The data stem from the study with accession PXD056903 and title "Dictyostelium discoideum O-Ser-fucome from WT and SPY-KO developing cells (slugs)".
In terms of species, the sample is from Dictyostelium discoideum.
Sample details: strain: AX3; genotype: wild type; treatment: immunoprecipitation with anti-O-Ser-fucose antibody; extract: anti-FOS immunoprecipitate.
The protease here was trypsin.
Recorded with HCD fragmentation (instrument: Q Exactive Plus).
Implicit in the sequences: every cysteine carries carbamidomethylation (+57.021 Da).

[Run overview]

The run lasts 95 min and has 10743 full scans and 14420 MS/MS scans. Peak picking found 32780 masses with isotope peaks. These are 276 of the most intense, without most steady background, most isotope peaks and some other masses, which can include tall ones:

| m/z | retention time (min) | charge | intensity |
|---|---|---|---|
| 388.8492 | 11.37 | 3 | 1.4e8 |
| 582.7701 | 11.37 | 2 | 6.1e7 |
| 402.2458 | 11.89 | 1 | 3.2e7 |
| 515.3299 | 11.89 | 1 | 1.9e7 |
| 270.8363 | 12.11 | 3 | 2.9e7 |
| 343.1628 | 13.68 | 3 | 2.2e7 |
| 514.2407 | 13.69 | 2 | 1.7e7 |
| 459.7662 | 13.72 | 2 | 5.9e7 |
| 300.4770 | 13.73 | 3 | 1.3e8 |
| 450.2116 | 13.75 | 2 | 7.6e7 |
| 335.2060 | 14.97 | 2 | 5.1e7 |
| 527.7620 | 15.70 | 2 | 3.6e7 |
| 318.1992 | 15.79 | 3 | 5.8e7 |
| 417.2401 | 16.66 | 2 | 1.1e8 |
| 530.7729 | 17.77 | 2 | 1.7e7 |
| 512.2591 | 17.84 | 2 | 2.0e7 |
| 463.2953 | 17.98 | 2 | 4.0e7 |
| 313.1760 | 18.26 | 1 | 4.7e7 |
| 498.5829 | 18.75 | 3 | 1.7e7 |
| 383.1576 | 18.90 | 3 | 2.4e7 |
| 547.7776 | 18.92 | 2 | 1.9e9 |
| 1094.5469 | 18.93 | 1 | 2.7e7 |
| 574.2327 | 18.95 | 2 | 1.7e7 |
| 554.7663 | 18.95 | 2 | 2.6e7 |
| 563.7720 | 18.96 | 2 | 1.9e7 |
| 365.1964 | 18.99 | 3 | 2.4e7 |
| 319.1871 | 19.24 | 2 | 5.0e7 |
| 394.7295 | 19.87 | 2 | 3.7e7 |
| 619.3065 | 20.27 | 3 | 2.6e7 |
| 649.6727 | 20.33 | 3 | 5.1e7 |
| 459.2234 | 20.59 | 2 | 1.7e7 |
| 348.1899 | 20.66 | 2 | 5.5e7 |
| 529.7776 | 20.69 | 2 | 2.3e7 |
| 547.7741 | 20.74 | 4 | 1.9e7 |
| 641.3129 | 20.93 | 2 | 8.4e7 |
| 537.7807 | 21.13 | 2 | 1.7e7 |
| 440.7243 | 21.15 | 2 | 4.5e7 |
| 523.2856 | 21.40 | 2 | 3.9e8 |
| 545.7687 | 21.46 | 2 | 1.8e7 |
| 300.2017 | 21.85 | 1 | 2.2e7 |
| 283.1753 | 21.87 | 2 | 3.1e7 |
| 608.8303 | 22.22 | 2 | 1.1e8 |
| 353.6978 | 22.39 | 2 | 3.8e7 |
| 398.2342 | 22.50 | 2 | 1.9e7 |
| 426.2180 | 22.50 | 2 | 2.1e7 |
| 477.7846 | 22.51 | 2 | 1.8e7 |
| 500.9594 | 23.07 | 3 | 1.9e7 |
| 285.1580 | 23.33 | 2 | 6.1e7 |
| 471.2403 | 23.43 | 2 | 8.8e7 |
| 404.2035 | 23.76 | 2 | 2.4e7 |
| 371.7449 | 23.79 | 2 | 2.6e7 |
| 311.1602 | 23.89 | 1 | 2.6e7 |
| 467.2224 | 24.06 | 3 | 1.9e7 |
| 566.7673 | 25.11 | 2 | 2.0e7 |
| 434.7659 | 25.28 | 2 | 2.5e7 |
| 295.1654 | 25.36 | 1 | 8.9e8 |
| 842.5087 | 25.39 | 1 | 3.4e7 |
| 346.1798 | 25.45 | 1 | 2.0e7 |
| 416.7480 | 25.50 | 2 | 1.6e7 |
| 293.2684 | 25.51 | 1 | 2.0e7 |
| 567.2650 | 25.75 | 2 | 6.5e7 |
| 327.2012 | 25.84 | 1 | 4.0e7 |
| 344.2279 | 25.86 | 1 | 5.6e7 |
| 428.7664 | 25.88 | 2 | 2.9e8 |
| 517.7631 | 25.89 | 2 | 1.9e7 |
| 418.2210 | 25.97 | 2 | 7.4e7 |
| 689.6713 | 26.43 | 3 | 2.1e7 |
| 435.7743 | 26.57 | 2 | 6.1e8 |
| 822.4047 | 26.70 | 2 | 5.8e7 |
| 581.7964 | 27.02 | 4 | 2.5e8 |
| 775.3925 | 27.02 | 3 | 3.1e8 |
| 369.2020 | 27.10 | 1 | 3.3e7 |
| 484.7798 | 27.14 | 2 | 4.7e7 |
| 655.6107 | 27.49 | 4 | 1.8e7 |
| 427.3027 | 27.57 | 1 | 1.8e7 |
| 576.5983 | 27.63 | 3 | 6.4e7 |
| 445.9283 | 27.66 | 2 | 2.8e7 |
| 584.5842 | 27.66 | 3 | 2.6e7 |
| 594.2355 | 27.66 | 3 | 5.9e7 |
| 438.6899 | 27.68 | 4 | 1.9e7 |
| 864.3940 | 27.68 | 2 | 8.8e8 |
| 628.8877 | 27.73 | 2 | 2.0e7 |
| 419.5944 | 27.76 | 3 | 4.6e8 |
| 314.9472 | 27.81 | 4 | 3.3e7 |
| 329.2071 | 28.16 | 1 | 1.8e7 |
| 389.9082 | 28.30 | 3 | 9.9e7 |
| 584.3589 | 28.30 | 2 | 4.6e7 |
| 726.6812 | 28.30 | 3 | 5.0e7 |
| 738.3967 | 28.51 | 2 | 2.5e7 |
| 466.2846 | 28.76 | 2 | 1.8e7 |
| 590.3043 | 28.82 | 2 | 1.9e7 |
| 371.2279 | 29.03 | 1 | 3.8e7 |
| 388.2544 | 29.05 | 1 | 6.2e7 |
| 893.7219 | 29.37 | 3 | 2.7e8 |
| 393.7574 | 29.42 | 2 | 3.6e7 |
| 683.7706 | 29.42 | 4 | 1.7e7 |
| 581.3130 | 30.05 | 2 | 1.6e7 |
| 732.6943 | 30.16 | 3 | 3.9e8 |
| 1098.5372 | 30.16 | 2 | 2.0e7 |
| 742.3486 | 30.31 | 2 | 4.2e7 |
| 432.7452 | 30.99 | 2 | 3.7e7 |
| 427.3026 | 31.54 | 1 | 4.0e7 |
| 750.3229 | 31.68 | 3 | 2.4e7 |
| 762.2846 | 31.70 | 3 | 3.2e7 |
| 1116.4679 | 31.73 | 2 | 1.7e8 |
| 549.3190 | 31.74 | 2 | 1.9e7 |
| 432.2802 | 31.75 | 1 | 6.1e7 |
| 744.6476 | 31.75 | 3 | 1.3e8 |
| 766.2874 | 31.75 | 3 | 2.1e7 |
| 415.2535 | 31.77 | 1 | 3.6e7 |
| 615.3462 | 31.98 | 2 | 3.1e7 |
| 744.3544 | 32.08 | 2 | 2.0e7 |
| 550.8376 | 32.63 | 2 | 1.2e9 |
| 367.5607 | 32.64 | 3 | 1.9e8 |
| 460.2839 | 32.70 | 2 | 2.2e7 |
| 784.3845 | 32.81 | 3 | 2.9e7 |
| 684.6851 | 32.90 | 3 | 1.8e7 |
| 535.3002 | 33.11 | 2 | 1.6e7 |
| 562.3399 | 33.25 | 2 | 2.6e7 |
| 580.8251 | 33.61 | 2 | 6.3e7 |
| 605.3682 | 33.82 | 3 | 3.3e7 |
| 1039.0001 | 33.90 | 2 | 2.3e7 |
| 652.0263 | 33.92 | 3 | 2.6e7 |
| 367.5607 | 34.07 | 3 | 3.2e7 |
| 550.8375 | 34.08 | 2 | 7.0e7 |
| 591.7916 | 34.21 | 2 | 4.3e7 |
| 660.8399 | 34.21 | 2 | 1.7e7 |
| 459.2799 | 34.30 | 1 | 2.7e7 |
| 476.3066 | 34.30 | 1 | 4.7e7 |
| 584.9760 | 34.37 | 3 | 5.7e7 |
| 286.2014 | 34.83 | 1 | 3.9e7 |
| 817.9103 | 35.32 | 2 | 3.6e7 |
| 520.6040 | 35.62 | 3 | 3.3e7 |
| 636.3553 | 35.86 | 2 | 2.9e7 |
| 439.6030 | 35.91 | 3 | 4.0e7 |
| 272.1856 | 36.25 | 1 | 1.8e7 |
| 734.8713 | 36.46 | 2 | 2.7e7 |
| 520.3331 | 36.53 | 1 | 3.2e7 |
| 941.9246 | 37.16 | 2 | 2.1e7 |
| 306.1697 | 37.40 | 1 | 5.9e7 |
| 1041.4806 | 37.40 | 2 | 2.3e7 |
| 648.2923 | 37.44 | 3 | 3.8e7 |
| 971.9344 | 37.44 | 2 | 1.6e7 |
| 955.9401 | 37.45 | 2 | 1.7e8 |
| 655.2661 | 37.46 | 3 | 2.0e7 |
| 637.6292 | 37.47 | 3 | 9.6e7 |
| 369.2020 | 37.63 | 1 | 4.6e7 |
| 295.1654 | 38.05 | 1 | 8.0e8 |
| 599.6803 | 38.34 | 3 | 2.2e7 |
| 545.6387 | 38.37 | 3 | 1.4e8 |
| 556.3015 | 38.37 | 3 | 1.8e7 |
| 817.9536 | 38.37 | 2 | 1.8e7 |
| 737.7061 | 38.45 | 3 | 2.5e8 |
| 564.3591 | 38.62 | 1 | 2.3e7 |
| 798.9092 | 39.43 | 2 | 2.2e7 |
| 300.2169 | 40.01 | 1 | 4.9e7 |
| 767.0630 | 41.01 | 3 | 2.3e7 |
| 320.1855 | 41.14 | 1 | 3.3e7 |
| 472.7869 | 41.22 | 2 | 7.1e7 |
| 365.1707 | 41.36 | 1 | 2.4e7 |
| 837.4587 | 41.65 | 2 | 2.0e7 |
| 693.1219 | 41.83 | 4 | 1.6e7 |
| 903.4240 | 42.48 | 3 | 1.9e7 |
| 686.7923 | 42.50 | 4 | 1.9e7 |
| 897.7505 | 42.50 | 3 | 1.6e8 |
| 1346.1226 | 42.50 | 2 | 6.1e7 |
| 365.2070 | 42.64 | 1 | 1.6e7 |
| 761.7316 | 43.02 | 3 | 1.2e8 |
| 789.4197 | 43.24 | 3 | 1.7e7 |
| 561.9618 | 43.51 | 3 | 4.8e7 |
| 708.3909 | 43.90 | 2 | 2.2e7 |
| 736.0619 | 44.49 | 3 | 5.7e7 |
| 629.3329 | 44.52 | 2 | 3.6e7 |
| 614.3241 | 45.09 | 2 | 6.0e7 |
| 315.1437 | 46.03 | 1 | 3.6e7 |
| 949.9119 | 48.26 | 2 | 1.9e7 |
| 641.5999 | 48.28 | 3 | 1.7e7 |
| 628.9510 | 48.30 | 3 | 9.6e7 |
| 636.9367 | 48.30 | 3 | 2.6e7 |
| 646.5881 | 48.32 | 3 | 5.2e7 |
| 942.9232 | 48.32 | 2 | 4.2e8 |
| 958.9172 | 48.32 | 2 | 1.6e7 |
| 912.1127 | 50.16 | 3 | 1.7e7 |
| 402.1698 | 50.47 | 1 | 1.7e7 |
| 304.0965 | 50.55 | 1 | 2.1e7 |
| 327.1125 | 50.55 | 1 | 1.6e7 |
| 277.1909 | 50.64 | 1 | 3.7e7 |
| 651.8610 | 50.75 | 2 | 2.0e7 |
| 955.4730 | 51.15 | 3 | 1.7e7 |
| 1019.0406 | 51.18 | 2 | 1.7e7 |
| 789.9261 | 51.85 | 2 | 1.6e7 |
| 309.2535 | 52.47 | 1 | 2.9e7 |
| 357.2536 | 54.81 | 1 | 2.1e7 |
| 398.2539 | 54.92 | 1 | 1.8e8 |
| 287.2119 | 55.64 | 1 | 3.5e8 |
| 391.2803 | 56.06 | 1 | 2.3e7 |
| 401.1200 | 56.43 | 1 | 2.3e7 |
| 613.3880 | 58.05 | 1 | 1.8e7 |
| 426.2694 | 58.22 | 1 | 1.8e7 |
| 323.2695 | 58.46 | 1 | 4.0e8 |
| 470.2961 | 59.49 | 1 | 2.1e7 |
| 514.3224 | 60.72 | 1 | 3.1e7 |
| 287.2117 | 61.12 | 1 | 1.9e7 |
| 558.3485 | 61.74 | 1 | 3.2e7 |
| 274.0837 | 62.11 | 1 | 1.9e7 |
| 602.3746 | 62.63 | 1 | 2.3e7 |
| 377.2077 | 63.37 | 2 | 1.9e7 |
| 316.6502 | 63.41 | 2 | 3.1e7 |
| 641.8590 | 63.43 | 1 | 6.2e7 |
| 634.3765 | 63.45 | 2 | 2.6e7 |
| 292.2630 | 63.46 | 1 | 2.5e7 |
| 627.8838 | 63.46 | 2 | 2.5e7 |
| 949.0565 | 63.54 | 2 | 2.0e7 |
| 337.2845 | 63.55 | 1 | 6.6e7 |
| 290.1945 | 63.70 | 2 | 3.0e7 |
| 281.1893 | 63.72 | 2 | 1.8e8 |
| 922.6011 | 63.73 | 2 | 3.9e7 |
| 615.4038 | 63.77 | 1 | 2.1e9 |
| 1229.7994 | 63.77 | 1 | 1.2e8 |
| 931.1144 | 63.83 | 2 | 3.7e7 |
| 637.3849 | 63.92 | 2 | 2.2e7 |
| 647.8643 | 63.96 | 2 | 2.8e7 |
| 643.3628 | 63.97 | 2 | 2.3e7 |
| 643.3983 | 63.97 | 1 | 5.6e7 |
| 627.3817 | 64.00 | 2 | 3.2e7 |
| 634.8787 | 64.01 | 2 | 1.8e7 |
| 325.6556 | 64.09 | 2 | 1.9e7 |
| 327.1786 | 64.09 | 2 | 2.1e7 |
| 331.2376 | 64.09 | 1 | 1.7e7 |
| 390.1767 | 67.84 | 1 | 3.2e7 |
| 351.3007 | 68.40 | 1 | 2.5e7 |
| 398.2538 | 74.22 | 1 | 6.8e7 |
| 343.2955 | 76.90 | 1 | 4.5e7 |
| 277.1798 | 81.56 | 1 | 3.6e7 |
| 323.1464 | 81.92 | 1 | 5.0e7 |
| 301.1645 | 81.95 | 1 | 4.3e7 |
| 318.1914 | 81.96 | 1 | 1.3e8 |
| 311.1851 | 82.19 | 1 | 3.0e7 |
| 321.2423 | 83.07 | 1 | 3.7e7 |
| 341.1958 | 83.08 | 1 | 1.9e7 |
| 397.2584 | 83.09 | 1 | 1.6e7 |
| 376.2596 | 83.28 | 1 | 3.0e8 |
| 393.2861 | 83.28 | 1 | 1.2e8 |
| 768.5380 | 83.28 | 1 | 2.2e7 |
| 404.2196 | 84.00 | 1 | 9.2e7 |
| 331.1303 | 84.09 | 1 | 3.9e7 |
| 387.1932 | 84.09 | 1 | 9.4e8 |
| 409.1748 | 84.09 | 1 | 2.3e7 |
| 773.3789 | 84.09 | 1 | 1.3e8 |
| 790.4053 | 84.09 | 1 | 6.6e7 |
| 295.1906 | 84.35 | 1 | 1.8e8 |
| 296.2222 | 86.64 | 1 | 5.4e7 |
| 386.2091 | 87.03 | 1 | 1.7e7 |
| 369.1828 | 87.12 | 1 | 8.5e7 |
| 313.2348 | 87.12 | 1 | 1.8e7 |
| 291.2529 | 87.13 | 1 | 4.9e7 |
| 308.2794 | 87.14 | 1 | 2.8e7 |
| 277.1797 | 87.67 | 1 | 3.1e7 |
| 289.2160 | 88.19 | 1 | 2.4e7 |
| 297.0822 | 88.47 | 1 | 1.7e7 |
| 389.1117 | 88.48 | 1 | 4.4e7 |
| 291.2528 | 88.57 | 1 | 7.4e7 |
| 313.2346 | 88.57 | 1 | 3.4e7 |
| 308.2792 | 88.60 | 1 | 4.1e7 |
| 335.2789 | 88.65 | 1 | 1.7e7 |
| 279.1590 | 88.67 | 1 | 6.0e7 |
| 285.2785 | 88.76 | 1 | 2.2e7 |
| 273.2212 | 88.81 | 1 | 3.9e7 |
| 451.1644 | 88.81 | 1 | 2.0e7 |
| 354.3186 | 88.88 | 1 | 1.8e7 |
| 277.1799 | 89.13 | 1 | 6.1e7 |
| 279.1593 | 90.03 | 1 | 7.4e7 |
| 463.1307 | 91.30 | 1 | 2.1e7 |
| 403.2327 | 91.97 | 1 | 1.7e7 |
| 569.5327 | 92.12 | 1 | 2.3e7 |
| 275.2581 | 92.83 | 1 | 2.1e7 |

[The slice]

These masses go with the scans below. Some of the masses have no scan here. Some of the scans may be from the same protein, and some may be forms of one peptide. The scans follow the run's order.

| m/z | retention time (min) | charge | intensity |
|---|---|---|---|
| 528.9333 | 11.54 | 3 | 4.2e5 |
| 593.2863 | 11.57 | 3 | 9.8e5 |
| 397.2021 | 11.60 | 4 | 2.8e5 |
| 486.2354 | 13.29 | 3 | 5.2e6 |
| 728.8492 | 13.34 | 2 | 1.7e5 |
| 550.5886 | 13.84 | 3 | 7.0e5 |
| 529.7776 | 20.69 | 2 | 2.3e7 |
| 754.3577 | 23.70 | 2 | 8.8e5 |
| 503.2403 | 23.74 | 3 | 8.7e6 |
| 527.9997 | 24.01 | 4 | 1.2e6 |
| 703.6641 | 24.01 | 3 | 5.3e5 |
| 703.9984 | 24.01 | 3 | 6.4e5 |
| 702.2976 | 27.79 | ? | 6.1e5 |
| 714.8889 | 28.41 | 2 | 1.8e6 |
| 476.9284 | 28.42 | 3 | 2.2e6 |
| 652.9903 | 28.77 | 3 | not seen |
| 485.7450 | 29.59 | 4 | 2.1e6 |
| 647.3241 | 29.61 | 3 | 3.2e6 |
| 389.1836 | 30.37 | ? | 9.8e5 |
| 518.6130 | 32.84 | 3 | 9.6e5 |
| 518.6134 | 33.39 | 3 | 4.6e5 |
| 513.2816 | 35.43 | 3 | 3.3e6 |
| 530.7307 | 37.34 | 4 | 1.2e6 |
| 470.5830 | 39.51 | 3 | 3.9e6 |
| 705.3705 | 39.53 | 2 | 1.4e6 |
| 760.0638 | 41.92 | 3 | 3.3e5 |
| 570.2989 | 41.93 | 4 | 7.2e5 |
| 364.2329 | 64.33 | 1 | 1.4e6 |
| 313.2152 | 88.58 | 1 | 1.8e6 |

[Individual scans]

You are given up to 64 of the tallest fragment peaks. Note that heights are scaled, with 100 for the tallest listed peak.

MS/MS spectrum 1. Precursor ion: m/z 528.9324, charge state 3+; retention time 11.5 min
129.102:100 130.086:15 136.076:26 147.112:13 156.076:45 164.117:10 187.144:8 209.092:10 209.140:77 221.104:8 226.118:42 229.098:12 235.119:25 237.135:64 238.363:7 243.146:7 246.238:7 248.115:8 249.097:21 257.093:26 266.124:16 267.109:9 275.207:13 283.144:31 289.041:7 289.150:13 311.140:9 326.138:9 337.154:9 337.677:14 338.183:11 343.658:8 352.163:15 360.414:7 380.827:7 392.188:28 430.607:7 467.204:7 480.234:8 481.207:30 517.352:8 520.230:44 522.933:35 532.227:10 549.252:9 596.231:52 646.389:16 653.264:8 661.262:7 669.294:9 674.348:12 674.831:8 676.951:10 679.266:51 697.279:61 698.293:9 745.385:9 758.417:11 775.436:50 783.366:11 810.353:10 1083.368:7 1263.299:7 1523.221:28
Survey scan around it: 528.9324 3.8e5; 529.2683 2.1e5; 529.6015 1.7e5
Identified fragments:
129.102 y1-H2O
130.086 y1-NH3
147.112 y1
209.140 a2
237.135 b2
243.146 internal NK
275.207 y2
352.163 b3
481.207 b4
517.352 y4
522.933 parent-H2O(3+)
596.231 b5
646.389 y5
674.831 y11(2+)
679.266 b6-H2O
697.279 b6
758.417 y6-NH3
775.436 y6
810.353 b7
Potential peptides:
- HVDEDTIEENKKK	0.99
From: Uncharacterized protein DDB_G0290685 (DDB_G0290685, Q54G14)

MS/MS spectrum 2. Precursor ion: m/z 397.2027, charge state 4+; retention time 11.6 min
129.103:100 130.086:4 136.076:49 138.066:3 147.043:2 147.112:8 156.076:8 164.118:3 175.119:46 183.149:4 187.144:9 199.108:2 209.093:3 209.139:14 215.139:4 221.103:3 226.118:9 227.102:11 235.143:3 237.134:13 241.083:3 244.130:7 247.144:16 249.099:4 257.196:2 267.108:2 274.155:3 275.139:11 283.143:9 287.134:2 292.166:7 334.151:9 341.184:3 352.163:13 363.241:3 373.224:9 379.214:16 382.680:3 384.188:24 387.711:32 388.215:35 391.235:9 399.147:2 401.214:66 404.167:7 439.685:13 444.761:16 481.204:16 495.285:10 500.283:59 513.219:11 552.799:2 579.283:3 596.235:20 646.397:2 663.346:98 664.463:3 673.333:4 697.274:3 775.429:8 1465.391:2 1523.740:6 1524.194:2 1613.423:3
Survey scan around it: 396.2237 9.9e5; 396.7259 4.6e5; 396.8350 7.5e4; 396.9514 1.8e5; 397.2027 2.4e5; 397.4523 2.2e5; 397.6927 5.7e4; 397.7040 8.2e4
Identified fragments:
129.103 y1-H2O
130.086 y1-NH3
147.112 y1
209.139 a2
237.134 b2
257.196 y2-H2O
334.151 b3-H2O
352.163 b3
379.214 y6-H2O(2+)
388.215 y6(2+)
444.761 y7(2+)
481.204 b4
495.285 y8(2+)
500.283 internal ENKK
552.799 y9(2+)
596.235 b5
646.397 y5
697.274 b6
775.429 y6
Potential peptides:
- HVDEDTIEENKKK via the M+1 peak	0.99
From: Uncharacterized protein DDB_G0290685 (DDB_G0290685, Q54G14)

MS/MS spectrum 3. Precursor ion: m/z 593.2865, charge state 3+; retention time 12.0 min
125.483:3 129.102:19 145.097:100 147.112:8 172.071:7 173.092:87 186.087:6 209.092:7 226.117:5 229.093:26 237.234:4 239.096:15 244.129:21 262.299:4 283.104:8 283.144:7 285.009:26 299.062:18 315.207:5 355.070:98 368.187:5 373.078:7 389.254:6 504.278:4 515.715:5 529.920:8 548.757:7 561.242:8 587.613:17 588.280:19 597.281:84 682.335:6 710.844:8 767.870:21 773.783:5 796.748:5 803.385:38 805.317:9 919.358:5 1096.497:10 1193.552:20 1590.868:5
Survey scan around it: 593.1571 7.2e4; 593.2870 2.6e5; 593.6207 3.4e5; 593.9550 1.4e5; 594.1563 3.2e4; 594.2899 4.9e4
Identified fragments:
129.102 y1-H2O
145.097 a2
147.112 y1
172.071 internal NG
173.092 b2
186.087 internal AN
226.117 b3-H2O
229.093 internal NGG
244.129 b3
389.254 y3
504.278 y4
548.757 y9(2+)
561.242 internal PPNHD
587.613 parent-NH3(3+)
588.280 y10-H2O(2+)
597.281 y10(2+)
682.335 y12(2+)
710.844 y13(2+)
767.870 y14(2+)
803.385 y15(2+)
1096.497 y9
1193.552 y10
Potential peptides:
- TAANGGLPPNHDEDNKK	0.99
From: Uncharacterized protein DDB_G0290685 (DDB_G0290685, Q54G14)

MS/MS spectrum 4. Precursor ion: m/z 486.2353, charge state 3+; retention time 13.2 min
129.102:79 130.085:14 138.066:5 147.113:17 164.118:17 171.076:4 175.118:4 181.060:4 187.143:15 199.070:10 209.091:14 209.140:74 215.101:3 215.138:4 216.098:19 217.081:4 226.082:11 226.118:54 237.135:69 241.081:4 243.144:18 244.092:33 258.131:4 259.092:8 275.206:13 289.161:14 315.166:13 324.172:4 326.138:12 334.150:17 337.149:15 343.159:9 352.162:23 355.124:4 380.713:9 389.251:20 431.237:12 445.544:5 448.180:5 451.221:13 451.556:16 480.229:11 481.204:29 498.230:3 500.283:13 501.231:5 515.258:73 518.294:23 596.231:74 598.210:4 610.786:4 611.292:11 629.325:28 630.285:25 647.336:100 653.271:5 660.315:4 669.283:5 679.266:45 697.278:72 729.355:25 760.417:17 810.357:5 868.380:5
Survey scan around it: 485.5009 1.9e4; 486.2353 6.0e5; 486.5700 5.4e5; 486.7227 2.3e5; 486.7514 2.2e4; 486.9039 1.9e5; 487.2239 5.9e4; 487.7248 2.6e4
Compared with scan 1, the neutral mass is about 128.09 Da lighter. The peaks in common include scan 1's b2, b3, b4, b5, b6, b7, y1 and y2. Shifted by that mass, divided by the ion's charge: scan 1's y4 to 389.251 (y3 here), y5 to 518.294 (y4 here), y6 to 647.336 (y5 here), y11(2+) to 610.786 (y10(2+) here).
Identified fragments:
129.102 y1-H2O
130.085 y1-NH3
147.113 y1
187.143 internal TI-CO
199.070 internal DT-H2O
209.140 a2
215.101 internal VD
215.138 internal TI
216.098 internal EN-CO
217.081 internal DT
226.082 internal EN-H2O
237.135 b2
241.081 internal EE-H2O
243.144 internal NK
244.092 internal EN
259.092 internal EE
275.206 y2
315.166 y5-H2O(2+)
324.172 y5(2+)
334.150 b3-H2O
352.162 b3
380.713 y6(2+)
389.251 y3
431.237 y7(2+)
480.229 parent-H2O(3+)
481.204 b4
500.283 y4-H2O
501.231 internal EENK
518.294 y4
596.231 b5
610.786 y10(2+)
629.325 y5-H2O
647.336 y5
660.315 y11(2+)
669.283 a6
679.266 b6-H2O
697.278 b6
760.417 y6
810.357 b7
Potential peptides:
- HVDEDTIEENKK	0.99
From: Uncharacterized protein DDB_G0290685 (DDB_G0290685, Q54G14)

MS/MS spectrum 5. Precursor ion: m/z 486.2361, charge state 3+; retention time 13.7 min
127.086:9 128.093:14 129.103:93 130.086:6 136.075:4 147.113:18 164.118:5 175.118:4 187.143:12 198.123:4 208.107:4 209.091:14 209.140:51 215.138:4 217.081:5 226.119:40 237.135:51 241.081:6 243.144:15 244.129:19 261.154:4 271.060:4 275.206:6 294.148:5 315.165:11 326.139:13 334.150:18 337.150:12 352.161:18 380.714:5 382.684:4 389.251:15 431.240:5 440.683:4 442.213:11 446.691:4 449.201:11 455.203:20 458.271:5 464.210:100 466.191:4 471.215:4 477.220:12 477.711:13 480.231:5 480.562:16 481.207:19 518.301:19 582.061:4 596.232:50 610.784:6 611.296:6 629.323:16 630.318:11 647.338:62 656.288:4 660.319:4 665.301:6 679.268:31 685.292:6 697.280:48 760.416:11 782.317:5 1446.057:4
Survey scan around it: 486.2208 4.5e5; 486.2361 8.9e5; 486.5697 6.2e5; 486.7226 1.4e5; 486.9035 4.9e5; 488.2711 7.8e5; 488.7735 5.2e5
Same precursor as scan 4. Recurring here: scan 4's y3, y4, y5, y6, y6(2+), y7(2+), y10(2+) and y11(2+).
Identified fragments:
129.103 y1-H2O
130.086 y1-NH3
147.113 y1
187.143 internal TI-CO
209.140 a2
215.138 internal TI
217.081 internal DT
237.135 b2
243.144 internal NK
275.206 y2
315.165 y5-H2O(2+)
334.150 b3-H2O
352.161 b3
380.714 y6(2+)
389.251 y3
431.240 y7(2+)
480.231 parent-H2O(3+)
480.562 parent-NH3(3+)
481.207 b4
518.301 y4
596.232 b5
610.784 y10(2+)
629.323 y5-H2O
630.318 y5-NH3
647.338 y5
660.319 y11(2+)
679.268 b6-H2O
697.280 b6
760.416 y6
Potential peptides:
- HVDEDTIEENKK	0.99
From: Uncharacterized protein DDB_G0290685 (DDB_G0290685, Q54G14)

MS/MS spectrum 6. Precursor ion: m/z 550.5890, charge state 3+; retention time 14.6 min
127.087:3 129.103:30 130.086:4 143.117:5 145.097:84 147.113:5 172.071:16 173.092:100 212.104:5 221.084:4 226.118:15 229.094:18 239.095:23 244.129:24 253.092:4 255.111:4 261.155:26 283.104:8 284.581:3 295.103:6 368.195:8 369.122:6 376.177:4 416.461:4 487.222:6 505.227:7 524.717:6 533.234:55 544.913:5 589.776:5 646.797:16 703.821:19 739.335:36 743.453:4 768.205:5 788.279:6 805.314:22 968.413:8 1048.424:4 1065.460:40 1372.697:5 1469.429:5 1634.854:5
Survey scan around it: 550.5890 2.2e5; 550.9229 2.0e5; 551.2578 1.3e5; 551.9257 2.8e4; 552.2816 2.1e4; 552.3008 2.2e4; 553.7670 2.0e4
Relative to scan 3, the neutral mass is about 128.09 Da lighter. Shared peaks include that scan's b2, b3 and y1. Moved by the same mass, divided by the ion's charge: scan 3's y3 to 261.155 (y2 here), y9 to 968.413 (y8 here), y10 to 1065.460 (y9 here), y10(2+) to 533.234 (y9(2+) here), y13(2+) to 646.797 (y12(2+) here).
Identified fragments:
129.103 y1-H2O
130.086 y1-NH3
145.097 a2
147.113 y1
172.071 internal NG
173.092 b2
212.104 internal PN
226.118 b3-H2O
229.094 internal NGG
244.129 b3
253.092 internal HD
261.155 y2
505.227 y4
524.717 y9-NH3(2+)
533.234 y9(2+)
544.913 parent-NH3(3+)
589.776 y10(2+)
646.797 y12(2+)
703.821 y13(2+)
739.335 y14(2+)
968.413 y8
1048.424 y9-NH3
1065.460 y9
Potential peptides:
- TAANGGLPPNHDEDNK	0.99
From: Uncharacterized protein DDB_G0290685 (DDB_G0290685, Q54G14)

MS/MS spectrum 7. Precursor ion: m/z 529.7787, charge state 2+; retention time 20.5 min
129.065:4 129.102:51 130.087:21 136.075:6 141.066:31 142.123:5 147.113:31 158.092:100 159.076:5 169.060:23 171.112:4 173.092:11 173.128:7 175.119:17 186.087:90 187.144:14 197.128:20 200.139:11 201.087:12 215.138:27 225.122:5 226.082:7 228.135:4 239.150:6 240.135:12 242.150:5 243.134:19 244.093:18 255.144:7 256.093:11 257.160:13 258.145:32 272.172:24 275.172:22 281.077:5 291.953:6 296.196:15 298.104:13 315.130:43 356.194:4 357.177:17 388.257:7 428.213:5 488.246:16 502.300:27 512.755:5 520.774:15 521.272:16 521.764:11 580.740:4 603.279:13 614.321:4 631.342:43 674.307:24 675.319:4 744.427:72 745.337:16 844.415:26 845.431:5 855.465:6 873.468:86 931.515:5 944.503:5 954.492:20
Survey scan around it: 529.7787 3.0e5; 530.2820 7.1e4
Identified fragments:
129.102 y1-H2O
130.087 y1-NH3
147.113 y1
158.092 a2
169.060 b2-NH3
173.092 internal AE-CO
186.087 b2
200.139 internal NI-CO
201.087 internal AE
215.138 internal EL-CO
225.122 internal EL-H2O
226.082 internal EN-H2O
228.135 internal NI
242.150 internal IQ
243.134 internal EL
244.093 internal EN
257.160 y2-H2O
258.145 y2-NH3
275.172 y2
298.104 b3-NH3
315.130 b3
356.194 internal NIQ
357.177 internal LEN
388.257 y3
428.213 b4
502.300 y4
520.774 parent-H2O(2+)
521.272 parent-NH3(2+)
614.321 y5-NH3
631.342 y5
744.427 y6
855.465 y7-H2O
873.468 y7
944.503 y8
Potential peptides:
- NAELENIQK	0.99
From: Uncharacterized protein DDB_G0290685 (DDB_G0290685, Q54G14)

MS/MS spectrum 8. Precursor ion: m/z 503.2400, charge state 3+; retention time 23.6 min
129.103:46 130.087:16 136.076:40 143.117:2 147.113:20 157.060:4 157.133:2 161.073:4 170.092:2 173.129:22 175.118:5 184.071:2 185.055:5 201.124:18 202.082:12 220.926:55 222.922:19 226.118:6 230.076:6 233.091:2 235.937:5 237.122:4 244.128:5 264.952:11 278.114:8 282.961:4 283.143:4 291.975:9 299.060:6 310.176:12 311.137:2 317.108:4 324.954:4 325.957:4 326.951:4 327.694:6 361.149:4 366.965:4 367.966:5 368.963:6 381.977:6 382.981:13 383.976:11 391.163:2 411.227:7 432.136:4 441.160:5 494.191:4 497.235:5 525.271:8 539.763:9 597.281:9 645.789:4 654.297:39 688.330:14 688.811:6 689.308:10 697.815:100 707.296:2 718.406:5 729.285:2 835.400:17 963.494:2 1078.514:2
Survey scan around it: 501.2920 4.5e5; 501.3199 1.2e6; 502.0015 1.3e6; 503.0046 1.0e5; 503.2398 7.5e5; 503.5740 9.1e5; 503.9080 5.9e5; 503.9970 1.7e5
Identified fragments:
129.103 y1-H2O
130.087 y1-NH3
136.076 imm. Y
147.113 y1
173.129 a2
184.071 internal SN-H2O
201.124 b2
202.082 internal SN
230.076 internal ND
244.128 internal DK
278.114 internal YN
283.143 internal FY-CO
310.176 y2
311.137 internal FY
317.108 internal SND
411.227 y3
432.136 internal SNDD
497.235 parent-H2O(3+)
525.271 y4
539.763 y8(2+)
597.281 y9(2+)
645.789 y10-NH3(2+)
654.297 y10(2+)
688.330 y5
688.811 y11-H2O(2+)
689.308 y11-NH3(2+)
697.815 y11(2+)
835.400 y6
963.494 y7
1078.514 y8
Potential peptides:
- ISNDDKFYNTYK	0.99
From: Uncharacterized protein DDB_G0290685 (DDB_G0290685, Q54G14)

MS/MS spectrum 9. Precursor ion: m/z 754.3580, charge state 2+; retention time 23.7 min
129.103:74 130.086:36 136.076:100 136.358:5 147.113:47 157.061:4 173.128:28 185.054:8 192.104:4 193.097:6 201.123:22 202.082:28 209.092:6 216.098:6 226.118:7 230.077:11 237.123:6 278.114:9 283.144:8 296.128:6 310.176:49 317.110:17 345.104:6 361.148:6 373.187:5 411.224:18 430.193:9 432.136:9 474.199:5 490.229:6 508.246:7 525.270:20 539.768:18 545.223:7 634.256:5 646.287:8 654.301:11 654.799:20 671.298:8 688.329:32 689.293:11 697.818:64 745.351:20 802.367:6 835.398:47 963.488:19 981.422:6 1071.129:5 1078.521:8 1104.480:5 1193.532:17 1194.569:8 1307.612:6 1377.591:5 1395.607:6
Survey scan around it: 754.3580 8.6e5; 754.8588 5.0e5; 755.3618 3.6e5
Same neutral mass as scan 8, at another charge and at about the same time. Recurring here: scan 8's y4, y5, y6, y7, y8, y8(2+), y10(2+) and y11(2+).
Identified fragments:
129.103 y1-H2O
130.086 y1-NH3
136.076 imm. Y
147.113 y1
173.128 a2
201.123 b2
202.082 internal SN
216.098 internal NT
230.077 internal ND
278.114 internal YN
310.176 y2
317.110 internal SND
345.104 internal NDD
411.224 y3
430.193 b4
432.136 internal SNDD
508.246 y4-NH3
525.270 y4
539.768 y8(2+)
545.223 b5
654.301 y10(2+)
671.298 y5-NH3
688.329 y5
689.293 y11-NH3(2+)
697.818 y11(2+)
745.351 parent-H2O(2+)
802.367 b7-H2O
835.398 y6
963.488 y7
1078.521 y8
1193.532 y9
1307.612 y10
1377.591 y11-NH3
Potential peptides:
- ISNDDKFYNTYK	0.99
From: Uncharacterized protein DDB_G0290685 (DDB_G0290685, Q54G14)

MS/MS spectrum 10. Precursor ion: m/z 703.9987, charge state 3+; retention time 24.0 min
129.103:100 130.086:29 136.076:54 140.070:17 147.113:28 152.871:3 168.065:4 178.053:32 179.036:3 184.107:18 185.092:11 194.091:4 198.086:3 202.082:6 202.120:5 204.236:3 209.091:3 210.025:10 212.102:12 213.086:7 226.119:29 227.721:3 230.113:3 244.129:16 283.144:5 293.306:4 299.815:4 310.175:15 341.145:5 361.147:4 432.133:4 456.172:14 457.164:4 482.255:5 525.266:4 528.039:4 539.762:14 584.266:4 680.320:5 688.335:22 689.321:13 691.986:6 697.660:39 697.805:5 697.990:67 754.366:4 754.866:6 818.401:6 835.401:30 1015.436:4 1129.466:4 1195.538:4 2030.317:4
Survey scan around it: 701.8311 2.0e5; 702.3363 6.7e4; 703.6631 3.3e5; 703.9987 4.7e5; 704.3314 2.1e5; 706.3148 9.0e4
Identified fragments:
129.103 y1-H2O
130.086 y1-NH3
136.076 imm. Y
147.113 y1
202.082 internal SN
202.120 a2
212.102 b2-H2O
213.086 b2-NH3
230.113 b2
244.129 internal DK
310.175 y2
341.145 b3-H2O
432.133 internal SNDD
456.172 b4-H2O
457.164 b4-NH3
482.255 y7(2+)
525.266 y4
539.762 y8(2+)
584.266 b5-H2O
688.335 y5
697.660 parent-H2O(3+)
697.805 y11(2+)
697.990 parent-NH3(3+)
754.366 y12(2+)
754.866 y12(2+) iso1
818.401 y13(2+)
835.401 y6
1129.466 b10-NH3
Potential peptides:
- QTEDKISNDDKFYNTYK via the M+1 peak	0.99
From: Uncharacterized protein DDB_G0290685 (DDB_G0290685, Q54G14)

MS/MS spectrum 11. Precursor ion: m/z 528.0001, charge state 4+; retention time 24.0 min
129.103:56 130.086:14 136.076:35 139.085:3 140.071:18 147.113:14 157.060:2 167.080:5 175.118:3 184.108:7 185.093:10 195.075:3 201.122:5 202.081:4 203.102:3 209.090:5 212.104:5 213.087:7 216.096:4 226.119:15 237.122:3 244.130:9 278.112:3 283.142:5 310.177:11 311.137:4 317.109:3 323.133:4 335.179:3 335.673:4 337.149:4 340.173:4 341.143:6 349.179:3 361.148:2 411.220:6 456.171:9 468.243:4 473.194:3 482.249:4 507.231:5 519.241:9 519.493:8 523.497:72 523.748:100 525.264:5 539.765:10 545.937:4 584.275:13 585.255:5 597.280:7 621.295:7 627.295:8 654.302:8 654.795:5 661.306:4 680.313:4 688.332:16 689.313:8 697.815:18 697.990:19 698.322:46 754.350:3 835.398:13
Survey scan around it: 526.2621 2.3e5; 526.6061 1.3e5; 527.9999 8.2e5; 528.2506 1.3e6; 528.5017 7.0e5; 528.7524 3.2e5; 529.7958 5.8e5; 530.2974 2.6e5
Relative to scan 9, the neutral mass is about 601.27 Da heavier. Shared peaks include scan 9's y2, y3, y4, y5, y6, y8(2+), y10(2+) and y11(2+).
Identified fragments:
129.103 y1-H2O
130.086 y1-NH3
136.076 imm. Y
147.113 y1
201.122 internal IS
202.081 internal SN
212.104 b2-H2O
213.087 b2-NH3
216.096 internal NT
244.130 internal DK
278.112 internal YN
283.142 internal FY-CO
310.177 y2
311.137 internal FY
317.109 internal SND
341.143 b3-H2O
349.179 b6-H2O(2+)
411.220 y3
456.171 b4-H2O
482.249 y7(2+)
507.231 b9-H2O(2+)
523.497 parent-H2O(4+)
523.748 parent-NH3(4+)
525.264 y4
539.765 y8(2+)
545.937 y13(3+)
584.275 y14(3+)
585.255 b5-NH3
597.280 y9(2+)
627.295 y15(3+)
654.302 y10(2+)
688.332 y5
689.313 y11-NH3(2+)
697.815 y11(2+)
754.350 y12(2+)
835.398 y6
Potential peptides:
- QTEDKISNDDKFYNTYK	0.99
From: Uncharacterized protein DDB_G0290685 (DDB_G0290685, Q54G14)

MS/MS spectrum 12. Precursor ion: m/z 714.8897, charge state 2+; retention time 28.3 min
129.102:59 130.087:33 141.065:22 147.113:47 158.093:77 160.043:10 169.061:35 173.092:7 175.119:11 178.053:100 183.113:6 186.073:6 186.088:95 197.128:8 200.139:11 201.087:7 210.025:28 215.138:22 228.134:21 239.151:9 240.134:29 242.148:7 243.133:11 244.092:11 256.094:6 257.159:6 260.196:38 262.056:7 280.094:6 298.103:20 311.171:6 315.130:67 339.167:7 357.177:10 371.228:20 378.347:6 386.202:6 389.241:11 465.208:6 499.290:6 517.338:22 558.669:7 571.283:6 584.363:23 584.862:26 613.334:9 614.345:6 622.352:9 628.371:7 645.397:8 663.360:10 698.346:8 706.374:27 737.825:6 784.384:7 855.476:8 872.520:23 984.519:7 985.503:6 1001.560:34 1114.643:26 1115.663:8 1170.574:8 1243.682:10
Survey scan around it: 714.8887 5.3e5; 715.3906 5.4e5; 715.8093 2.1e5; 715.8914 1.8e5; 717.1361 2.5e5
Relative to scan 7, the neutral mass is about 370.22 Da heavier. The peaks in common include scan 7's b2, b3 and y1. Moved by the same mass: scan 7's y2 to 645.397 (y5 here), y4 to 872.520 (y7 here), y5 to 1001.560 (y8 here), y6 to 1114.643 (y9 here), y7 to 1243.682 (y10 here).
Identified fragments:
129.102 y1-H2O
130.087 y1-NH3
147.113 y1
158.093 a2
169.061 b2-NH3
173.092 internal AE-CO
186.088 b2
200.139 internal NI-CO
201.087 internal AE
215.138 internal EL-CO
228.134 internal NI
242.148 internal IQ
243.133 internal EL
244.092 internal EN
257.159 internal QK
260.196 y2
298.103 b3-NH3
315.130 b3
339.167 internal LEN-H2O
357.177 internal LEN
371.228 y3-H2O
386.202 internal QKE
389.241 y3
499.290 internal IQKE
517.338 y4
613.334 y10-H2O(2+)
622.352 y10(2+)
628.371 y5-NH3
645.397 y5
706.374 parent-NH3(2+)
784.384 b7
872.520 y7
1001.560 y8
1114.643 y9
1243.682 y10
Potential peptides:
- NAELENIQKEIK	0.99
From: Uncharacterized protein DDB_G0290685 (DDB_G0290685, Q54G14)

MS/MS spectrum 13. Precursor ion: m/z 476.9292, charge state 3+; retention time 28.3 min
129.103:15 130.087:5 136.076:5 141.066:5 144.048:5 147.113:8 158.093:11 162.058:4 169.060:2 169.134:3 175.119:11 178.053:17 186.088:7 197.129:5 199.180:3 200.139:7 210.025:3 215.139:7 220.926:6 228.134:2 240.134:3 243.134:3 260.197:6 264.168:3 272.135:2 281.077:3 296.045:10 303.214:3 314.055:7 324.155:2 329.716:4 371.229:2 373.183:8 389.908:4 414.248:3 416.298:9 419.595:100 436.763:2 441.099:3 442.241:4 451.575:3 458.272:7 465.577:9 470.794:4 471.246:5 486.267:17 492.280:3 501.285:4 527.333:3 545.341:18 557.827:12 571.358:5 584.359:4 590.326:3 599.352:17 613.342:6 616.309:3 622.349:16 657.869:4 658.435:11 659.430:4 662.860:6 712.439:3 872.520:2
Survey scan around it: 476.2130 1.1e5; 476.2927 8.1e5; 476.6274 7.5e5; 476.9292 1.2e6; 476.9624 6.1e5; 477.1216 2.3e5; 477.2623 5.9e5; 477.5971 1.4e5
Same neutral mass as scan 12, in a different charge state and at about the same time. Shared peaks include that scan's b2, y1, y2, y7 and y10(2+).
Identified fragments:
129.103 y1-H2O
130.087 y1-NH3
147.113 y1
158.093 a2
169.060 b2-NH3
186.088 b2
260.197 y2
371.229 y3-H2O
436.763 y7(2+)
492.280 y8-H2O(2+)
501.285 y8(2+)
557.827 y9(2+)
613.342 y10-H2O(2+)
622.349 y10(2+)
657.869 y11(2+)
872.520 y7
Potential peptides:
- NAELENIQKEIK	0.99
From: Uncharacterized protein DDB_G0290685 (DDB_G0290685, Q54G14)

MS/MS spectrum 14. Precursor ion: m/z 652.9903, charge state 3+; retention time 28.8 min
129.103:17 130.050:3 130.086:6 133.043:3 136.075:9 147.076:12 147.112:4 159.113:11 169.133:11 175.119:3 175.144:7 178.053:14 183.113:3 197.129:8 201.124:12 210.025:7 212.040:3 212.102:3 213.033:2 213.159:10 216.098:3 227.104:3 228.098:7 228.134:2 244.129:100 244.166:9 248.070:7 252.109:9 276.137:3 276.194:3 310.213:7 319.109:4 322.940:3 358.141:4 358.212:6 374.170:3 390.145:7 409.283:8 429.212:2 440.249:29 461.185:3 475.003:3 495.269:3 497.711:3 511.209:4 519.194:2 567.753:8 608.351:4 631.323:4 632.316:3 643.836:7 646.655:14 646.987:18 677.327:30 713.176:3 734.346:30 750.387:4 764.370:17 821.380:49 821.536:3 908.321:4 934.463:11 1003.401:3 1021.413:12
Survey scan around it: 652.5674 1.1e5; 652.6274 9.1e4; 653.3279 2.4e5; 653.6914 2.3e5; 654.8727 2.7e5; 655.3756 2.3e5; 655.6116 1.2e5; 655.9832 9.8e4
Identified fragments:
129.103 y1-H2O
130.086 y1-NH3
147.112 y1
201.124 a2
244.166 y2
358.141 b3-H2O
358.212 y3
440.249 b4-CH4SO
495.269 y4
608.351 y5
631.323 parent-CH4SO(3+)
646.655 parent-H2O(3+)
646.987 parent-NH3(3+)
Potential peptides:
- EVM(+15.99)KPFEENDIIHNPK via the M+1 peak	0.85
- anything else	0.15
From: Uncharacterized protein DDB_G0290685 (DDB_G0290685, Q54G14)

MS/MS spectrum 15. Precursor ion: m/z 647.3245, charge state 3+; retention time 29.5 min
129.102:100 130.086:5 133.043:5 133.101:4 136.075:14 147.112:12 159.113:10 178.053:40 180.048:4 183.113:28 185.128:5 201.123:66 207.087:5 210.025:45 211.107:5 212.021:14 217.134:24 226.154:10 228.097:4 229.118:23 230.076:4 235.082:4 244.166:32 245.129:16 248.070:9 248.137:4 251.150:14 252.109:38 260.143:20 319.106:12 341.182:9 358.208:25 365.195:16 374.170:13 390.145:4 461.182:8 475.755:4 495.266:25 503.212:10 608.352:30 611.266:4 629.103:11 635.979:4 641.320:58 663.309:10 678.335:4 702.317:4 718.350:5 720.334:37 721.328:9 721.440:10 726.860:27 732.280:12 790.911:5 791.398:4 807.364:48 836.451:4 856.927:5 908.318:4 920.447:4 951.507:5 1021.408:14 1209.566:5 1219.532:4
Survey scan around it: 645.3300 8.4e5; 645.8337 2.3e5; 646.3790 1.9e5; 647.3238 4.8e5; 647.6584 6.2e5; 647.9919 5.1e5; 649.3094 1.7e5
Identified fragments:
129.102 y1-H2O
130.086 y1-NH3
147.112 y1
201.123 a2
211.107 b2-H2O
226.154 y2-H2O
229.118 b2
244.166 y2
248.137 y4(2+)
341.182 y3-NH3
358.208 y3
365.195 internal IHN
374.170 internal PFE
475.755 y8(2+)
495.266 y4
503.212 internal PFEE
608.352 y5
641.320 parent-H2O(3+)
678.335 y11(2+)
718.350 y12-NH3(2+)
721.440 y6
726.860 y12(2+)
732.280 internal PFEEND
790.911 y13(2+)
1219.532 b10
Potential peptides:
- EVMKPFEENDIIHNPK	0.99
From: Uncharacterized protein DDB_G0290685 (DDB_G0290685, Q54G14)

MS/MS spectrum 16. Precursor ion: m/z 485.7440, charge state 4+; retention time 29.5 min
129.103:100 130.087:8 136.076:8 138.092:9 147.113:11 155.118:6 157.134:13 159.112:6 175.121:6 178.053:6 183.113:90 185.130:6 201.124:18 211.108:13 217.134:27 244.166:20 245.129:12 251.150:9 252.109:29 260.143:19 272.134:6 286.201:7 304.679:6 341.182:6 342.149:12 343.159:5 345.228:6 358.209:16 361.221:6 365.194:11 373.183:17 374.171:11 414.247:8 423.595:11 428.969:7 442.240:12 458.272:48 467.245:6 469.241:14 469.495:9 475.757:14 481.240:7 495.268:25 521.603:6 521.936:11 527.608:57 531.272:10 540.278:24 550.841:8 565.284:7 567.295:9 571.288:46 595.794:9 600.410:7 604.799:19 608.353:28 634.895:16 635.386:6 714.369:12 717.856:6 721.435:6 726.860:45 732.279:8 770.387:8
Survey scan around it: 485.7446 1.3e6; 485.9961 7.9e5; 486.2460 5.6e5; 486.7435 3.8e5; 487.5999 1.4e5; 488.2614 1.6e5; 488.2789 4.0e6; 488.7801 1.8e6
The same neutral mass as scan 15, at another charge and at about the same time. The peaks in common include scan 15's y1, y2, y3, y4, y5, y6, y8(2+) and y12(2+).
Identified fragments:
129.103 y1-H2O
130.087 y1-NH3
147.113 y1
201.124 a2
211.108 b2-H2O
217.134 internal PF-CO
244.166 y2
245.129 internal PF
251.150 internal IH
252.109 internal HN
260.143 internal MK
304.679 y5(2+)
341.182 y3-NH3
342.149 b3-H2O
343.159 internal NDI
358.209 y3
361.221 y6(2+)
365.194 internal IHN
374.171 internal PFE
467.245 y8-NH3(2+)
475.757 y8(2+)
481.240 parent-H2O(4+)
495.268 y4
527.608 y13(3+)
531.272 y9-H2O(2+)
540.278 y9(2+)
567.295 b5-H2O
571.288 y14(3+)
595.794 y10-H2O(2+)
604.799 y10(2+)
608.353 y5
714.369 b6-H2O
717.856 y12-H2O(2+)
721.435 y6
726.860 y12(2+)
732.279 internal PFEEND
Potential peptides:
- EVMKPFEENDIIHNPK	0.99
From: Uncharacterized protein DDB_G0290685 (DDB_G0290685, Q54G14)

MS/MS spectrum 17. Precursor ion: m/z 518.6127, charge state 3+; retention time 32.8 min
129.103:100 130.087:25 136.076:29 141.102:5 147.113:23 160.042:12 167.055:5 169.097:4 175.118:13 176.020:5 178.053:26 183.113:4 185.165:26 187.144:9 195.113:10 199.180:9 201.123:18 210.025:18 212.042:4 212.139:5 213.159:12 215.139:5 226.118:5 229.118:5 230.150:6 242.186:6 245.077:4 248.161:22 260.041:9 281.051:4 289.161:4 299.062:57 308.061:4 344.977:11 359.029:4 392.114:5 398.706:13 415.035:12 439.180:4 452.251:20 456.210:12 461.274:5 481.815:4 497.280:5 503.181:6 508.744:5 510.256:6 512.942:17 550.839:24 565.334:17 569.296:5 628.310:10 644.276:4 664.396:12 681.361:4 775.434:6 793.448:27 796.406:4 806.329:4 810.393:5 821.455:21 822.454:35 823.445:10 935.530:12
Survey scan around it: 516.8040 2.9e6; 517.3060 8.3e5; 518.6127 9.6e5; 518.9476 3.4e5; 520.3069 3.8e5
Identified fragments:
129.103 y1-H2O
130.087 y1-NH3
147.113 y1
212.139 b2-CH4SO
230.150 y2-H2O
248.161 y2
392.114 internal M(+15.99)ED
452.251 y4
456.210 b4-CH4SO
461.274 y8(2+)
497.280 parent-CH4SO(3+)
503.181 b4-NH3
512.942 parent-NH3(3+)
565.334 y5
569.296 b5-CH4SO
775.434 y7-H2O
793.448 y7
Potential peptides:
- KM(+15.99)EDIKEVLGFTK	0.99
From: Uncharacterized protein DDB_G0290685 (DDB_G0290685, Q54G14)

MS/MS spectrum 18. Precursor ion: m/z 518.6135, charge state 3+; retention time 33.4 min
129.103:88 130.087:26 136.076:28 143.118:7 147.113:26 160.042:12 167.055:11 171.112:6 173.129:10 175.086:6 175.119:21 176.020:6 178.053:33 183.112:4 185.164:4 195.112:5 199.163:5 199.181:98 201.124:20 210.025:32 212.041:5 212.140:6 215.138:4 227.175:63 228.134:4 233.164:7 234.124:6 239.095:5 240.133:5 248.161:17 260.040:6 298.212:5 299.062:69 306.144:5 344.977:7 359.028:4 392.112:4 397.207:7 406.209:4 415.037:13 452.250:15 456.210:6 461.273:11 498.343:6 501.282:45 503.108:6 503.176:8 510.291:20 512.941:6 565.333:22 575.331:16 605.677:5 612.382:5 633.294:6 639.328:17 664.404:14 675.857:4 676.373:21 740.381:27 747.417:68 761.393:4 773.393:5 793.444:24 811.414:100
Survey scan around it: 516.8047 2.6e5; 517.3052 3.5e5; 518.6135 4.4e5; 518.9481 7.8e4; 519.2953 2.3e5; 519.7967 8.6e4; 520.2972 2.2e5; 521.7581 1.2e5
Same precursor as scan 17. Recurring here: scan 17's y1, y2, y4, y5, y7 and y8(2+).
Identified fragments:
129.103 y1-H2O
130.087 y1-NH3
147.113 y1
212.140 b2-CH4SO
248.161 y2
452.250 y4
456.210 b4-CH4SO
461.273 y8(2+)
503.176 b4-NH3
512.941 parent-NH3(3+)
565.333 y5
575.331 y10(2+)
633.294 b5
664.404 y6
761.393 b6
793.444 y7
Potential peptides:
- KM(+15.99)EDIKEVLGFTK	0.99
From: Uncharacterized protein DDB_G0290685 (DDB_G0290685, Q54G14)

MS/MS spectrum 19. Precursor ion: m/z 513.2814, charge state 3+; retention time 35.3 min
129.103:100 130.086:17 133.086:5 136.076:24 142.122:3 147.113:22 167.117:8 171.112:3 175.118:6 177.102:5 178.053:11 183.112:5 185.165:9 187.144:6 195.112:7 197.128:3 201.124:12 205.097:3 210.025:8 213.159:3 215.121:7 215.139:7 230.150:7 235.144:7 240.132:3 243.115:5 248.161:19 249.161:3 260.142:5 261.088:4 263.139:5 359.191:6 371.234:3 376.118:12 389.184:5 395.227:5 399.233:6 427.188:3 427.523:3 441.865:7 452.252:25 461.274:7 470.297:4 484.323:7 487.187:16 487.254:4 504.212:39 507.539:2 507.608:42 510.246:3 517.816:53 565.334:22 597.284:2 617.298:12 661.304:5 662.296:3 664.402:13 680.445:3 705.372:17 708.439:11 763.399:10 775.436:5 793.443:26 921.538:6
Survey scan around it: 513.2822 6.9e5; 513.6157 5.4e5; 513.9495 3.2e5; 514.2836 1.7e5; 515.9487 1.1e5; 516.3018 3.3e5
Against scan 17, this peptide measures about 15.99 Da lighter. Shared peaks include scan 17's y1, y2, y4, y5, y7 and y8(2+).
Identified fragments:
129.103 y1-H2O
130.086 y1-NH3
147.113 y1
171.112 internal LG
177.102 internal GF-CO
185.165 internal VL-CO
205.097 internal GF
213.159 internal VL
230.150 y2-H2O
243.115 b2-NH3
248.161 y2
260.142 b2
261.088 internal ME
376.118 internal MED
389.184 b3
395.227 y3
452.252 y4
461.274 y8(2+)
470.297 internal IKEV
487.187 b4-NH3
487.254 b8(2+)
504.212 b4
507.608 parent-NH3(3+)
517.816 y9(2+)
565.334 y5
617.298 b5
664.402 y6
705.372 y12(2+)
775.436 y7-H2O
793.443 y7
921.538 y8
Potential peptides:
- KMEDIKEVLGFTK	0.99
From: Uncharacterized protein DDB_G0290685 (DDB_G0290685, Q54G14)

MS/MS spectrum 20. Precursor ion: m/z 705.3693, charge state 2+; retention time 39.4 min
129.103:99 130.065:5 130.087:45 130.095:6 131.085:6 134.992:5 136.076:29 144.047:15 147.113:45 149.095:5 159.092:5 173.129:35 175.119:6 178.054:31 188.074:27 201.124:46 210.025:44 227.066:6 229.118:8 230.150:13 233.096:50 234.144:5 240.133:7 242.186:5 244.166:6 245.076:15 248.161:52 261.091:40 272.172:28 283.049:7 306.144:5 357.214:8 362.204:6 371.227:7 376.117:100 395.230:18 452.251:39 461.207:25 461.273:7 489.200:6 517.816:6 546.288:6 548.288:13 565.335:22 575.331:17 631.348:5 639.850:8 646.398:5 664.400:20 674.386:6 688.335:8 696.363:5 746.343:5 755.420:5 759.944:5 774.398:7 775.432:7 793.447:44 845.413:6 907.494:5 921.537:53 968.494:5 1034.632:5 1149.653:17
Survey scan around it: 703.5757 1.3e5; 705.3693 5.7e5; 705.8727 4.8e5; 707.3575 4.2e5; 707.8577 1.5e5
Compared with scan 19, the neutral mass is about 128.10 Da lighter. Recurring here: scan 19's y3, y4, y5, y6, y7, y8, y8(2+) and y9(2+). Moved by the same mass: that scan's b3 to 261.091 (b2 here), b4 to 376.117 (b3 here), b5 to 489.200 (b4 here).
Identified fragments:
129.103 y1-H2O
130.087 y1-NH3
147.113 y1
201.124 internal DI-CO
227.066 internal ED-H2O
229.118 internal DI
230.150 y2-H2O
233.096 a2
242.186 internal IK
245.076 internal ED
248.161 y2
261.091 b2
306.144 internal GFT
357.214 internal DIK
371.227 internal IKE
376.117 b3
395.230 y3
452.251 y4
461.207 a4
461.273 y8(2+)
489.200 b4
517.816 y9(2+)
565.335 y5
575.331 y10(2+)
639.850 y11(2+)
646.398 y6-H2O
664.400 y6
696.363 parent-H2O(2+)
746.343 b6
775.432 y7-H2O
793.447 y7
845.413 b7
921.537 y8
1034.632 y9
1149.653 y10
Potential peptides:
- MEDIKEVLGFTK	0.99
From: Uncharacterized protein DDB_G0290685 (DDB_G0290685, Q54G14)

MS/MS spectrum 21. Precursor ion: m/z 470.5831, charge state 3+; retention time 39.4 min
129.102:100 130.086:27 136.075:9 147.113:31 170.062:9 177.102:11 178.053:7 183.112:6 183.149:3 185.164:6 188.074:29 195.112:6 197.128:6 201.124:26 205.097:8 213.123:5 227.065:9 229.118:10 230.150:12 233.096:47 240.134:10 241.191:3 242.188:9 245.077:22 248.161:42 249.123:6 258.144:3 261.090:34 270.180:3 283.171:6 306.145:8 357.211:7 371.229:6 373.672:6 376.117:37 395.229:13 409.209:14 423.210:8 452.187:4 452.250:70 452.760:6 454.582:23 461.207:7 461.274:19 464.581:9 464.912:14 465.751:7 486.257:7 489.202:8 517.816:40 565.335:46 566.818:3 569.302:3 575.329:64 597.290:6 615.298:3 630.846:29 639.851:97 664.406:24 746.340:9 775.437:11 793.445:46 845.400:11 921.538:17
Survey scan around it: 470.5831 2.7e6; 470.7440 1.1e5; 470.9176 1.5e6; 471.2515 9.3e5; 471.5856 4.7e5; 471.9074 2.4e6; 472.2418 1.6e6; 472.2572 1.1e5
The same neutral mass as scan 20, at another charge and at about the same time. Recurring here: that scan's y5, y6, y7, y8, y8(2+), y9(2+), y10(2+) and y11(2+).
Identified fragments:
129.102 y1-H2O
130.086 y1-NH3
147.113 y1
177.102 internal GF-CO
201.124 internal DI-CO
205.097 internal GF
227.065 internal ED-H2O
229.118 internal DI
230.150 y2-H2O
233.096 a2
240.134 internal KE-H2O
242.188 internal IK
245.077 internal ED
248.161 y2
249.123 internal FT
258.144 internal KE
261.090 b2
270.180 internal VLG
283.171 y5(2+)
306.145 internal GFT
357.211 internal DIK
371.229 internal IKE
373.672 b6(2+)
376.117 b3
395.229 y3
423.210 b7(2+)
452.250 y4
452.760 y8-NH3(2+)
461.207 a4
461.274 y8(2+)
464.581 parent-H2O(3+)
464.912 parent-NH3(3+)
486.257 internal EDIK
489.202 b4
517.816 y9(2+)
565.335 y5
566.818 y10-NH3(2+)
575.329 y10(2+)
630.846 y11-H2O(2+)
639.851 y11(2+)
664.406 y6
746.340 b6
775.437 y7-H2O
793.445 y7
845.400 b7
921.538 y8
Potential peptides:
- MEDIKEVLGFTK	0.99
From: Uncharacterized protein DDB_G0290685 (DDB_G0290685, Q54G14)

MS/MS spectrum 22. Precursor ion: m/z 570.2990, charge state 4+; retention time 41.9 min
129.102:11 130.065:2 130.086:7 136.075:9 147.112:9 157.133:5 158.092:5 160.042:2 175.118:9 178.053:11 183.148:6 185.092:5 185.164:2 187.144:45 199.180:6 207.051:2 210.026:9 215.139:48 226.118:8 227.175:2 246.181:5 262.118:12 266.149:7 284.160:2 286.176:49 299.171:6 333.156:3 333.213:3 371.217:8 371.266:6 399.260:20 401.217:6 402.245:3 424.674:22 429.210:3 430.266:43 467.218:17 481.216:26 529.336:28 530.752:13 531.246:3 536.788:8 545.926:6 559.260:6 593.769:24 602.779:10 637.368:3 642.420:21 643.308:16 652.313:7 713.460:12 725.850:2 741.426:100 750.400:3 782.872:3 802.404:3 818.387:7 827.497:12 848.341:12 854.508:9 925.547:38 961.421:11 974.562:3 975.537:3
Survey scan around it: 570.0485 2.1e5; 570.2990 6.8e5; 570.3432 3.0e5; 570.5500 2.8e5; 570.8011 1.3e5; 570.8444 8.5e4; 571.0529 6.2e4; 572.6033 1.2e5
Identified fragments:
129.102 y1-H2O
130.086 y1-NH3
147.112 y1
246.181 y2
266.149 internal VPS-H2O
284.160 internal VPS
299.171 internal NAI
333.156 internal FNA
333.213 y3
424.674 b9(2+)
430.266 y4
481.216 b10(2+)
529.336 y5
530.752 b11(2+)
545.926 b17(3+)
559.260 b12(2+)
593.769 b13-H2O(2+)
602.779 b13(2+)
642.420 y6
643.308 b14-H2O(2+)
652.313 b14(2+)
713.460 y7
725.850 b15(2+)
782.872 b16(2+)
818.387 b17(2+)
827.497 y8
848.341 b9
961.421 b10
974.562 y9
Potential peptides:
- NHGHSNSGGLVGSVFNAIVPSVK via the M+1 peak	0.99
From: Uncharacterized protein DDB_G0290685 (DDB_G0290685, Q54G14)

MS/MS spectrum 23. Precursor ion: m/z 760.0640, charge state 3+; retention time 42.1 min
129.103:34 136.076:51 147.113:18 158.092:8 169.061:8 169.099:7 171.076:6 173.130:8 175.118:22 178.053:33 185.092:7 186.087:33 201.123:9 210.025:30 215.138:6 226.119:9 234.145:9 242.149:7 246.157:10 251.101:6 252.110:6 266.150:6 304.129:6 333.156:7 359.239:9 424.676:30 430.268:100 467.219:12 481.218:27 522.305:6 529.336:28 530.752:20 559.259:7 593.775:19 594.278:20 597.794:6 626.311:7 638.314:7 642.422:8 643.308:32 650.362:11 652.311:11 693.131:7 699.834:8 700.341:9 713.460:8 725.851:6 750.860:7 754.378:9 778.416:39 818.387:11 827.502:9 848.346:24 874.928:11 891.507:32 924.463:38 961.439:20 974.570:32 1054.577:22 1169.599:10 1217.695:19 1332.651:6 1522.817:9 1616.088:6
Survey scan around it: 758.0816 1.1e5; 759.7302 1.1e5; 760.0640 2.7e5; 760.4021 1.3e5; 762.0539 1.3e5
Identified fragments:
129.103 y1-H2O
147.113 y1
158.092 internal NA-CO
185.092 internal PS
186.087 internal NA
252.110 b2
333.156 internal FNA
424.676 b9(2+)
430.268 y4
481.218 b10(2+)
529.336 y5
530.752 b11(2+)
559.259 b12(2+)
593.775 b13-H2O(2+)
594.278 b13-H2O(2+) iso1
642.422 y6
643.308 b14-H2O(2+)
650.362 y13-NH3(2+)
652.311 b14(2+)
713.460 y7
725.851 b15(2+)
818.387 b17(2+)
827.502 y8
848.346 b9
874.928 b18(2+)
924.463 b19(2+)
961.439 b10
974.570 y9
1217.695 y12
Potential peptides:
- NHGHSNSGGLVGSVFNAIVPSVK via the M+1 peak	0.99
From: Uncharacterized protein DDB_G0290685 (DDB_G0290685, Q54G14)

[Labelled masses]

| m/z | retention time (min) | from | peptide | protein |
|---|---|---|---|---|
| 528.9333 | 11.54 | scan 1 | HVDEDTIEENKKK | DDB_G0290685 |
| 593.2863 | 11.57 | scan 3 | TAANGGLPPNHDEDNKK | DDB_G0290685 |
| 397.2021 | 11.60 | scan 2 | HVDEDTIEENKKK via the M+1 peak | DDB_G0290685 |
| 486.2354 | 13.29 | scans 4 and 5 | HVDEDTIEENKK | DDB_G0290685 |
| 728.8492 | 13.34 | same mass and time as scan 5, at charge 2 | HVDEDTIEENKK | DDB_G0290685 |
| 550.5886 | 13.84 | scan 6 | TAANGGLPPNHDEDNK | DDB_G0290685 |
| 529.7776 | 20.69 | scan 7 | NAELENIQK | DDB_G0290685 |
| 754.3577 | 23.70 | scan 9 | ISNDDKFYNTYK | DDB_G0290685 |
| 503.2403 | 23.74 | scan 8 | ISNDDKFYNTYK | DDB_G0290685 |
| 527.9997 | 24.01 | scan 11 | QTEDKISNDDKFYNTYK | DDB_G0290685 |
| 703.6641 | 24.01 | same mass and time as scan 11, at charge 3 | QTEDKISNDDKFYNTYK | DDB_G0290685 |
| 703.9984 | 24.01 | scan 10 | QTEDKISNDDKFYNTYK via the M+1 peak | DDB_G0290685 |
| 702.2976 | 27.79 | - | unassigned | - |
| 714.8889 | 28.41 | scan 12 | NAELENIQKEIK | DDB_G0290685 |
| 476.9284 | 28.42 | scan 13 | NAELENIQKEIK | DDB_G0290685 |
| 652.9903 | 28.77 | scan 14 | EVM(+15.99)KPFEENDIIHNPK via the M+1 peak | DDB_G0290685 |
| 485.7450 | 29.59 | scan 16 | EVMKPFEENDIIHNPK | DDB_G0290685 |
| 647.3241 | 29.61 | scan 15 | EVMKPFEENDIIHNPK | DDB_G0290685 |
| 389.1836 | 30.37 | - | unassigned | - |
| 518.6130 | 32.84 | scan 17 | KM(+15.99)EDIKEVLGFTK | DDB_G0290685 |
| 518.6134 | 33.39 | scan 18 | KM(+15.99)EDIKEVLGFTK | DDB_G0290685 |
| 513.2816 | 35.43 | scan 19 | KMEDIKEVLGFTK | DDB_G0290685 |
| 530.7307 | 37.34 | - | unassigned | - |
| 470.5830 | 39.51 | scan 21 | MEDIKEVLGFTK | DDB_G0290685 |
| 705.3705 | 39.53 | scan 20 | MEDIKEVLGFTK | DDB_G0290685 |
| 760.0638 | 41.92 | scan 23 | NHGHSNSGGLVGSVFNAIVPSVK via the M+1 peak | DDB_G0290685 |
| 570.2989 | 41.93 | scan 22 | NHGHSNSGGLVGSVFNAIVPSVK via the M+1 peak | DDB_G0290685 |
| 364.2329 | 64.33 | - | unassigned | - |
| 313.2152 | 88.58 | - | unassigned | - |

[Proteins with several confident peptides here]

- Scans 1, 2, 3, 4, 5, 6, 7, 8, 9, 10, 11, 12, 13, 14, 15, 16, 17, 18, 19, 20, 21, 22 and 23: 12 peptides of Uncharacterized protein DDB_G0290685 (DDB_G0290685, Q54G14). These scans cover residues 123-180, 193-215 and 220-248 of its 1081 residues.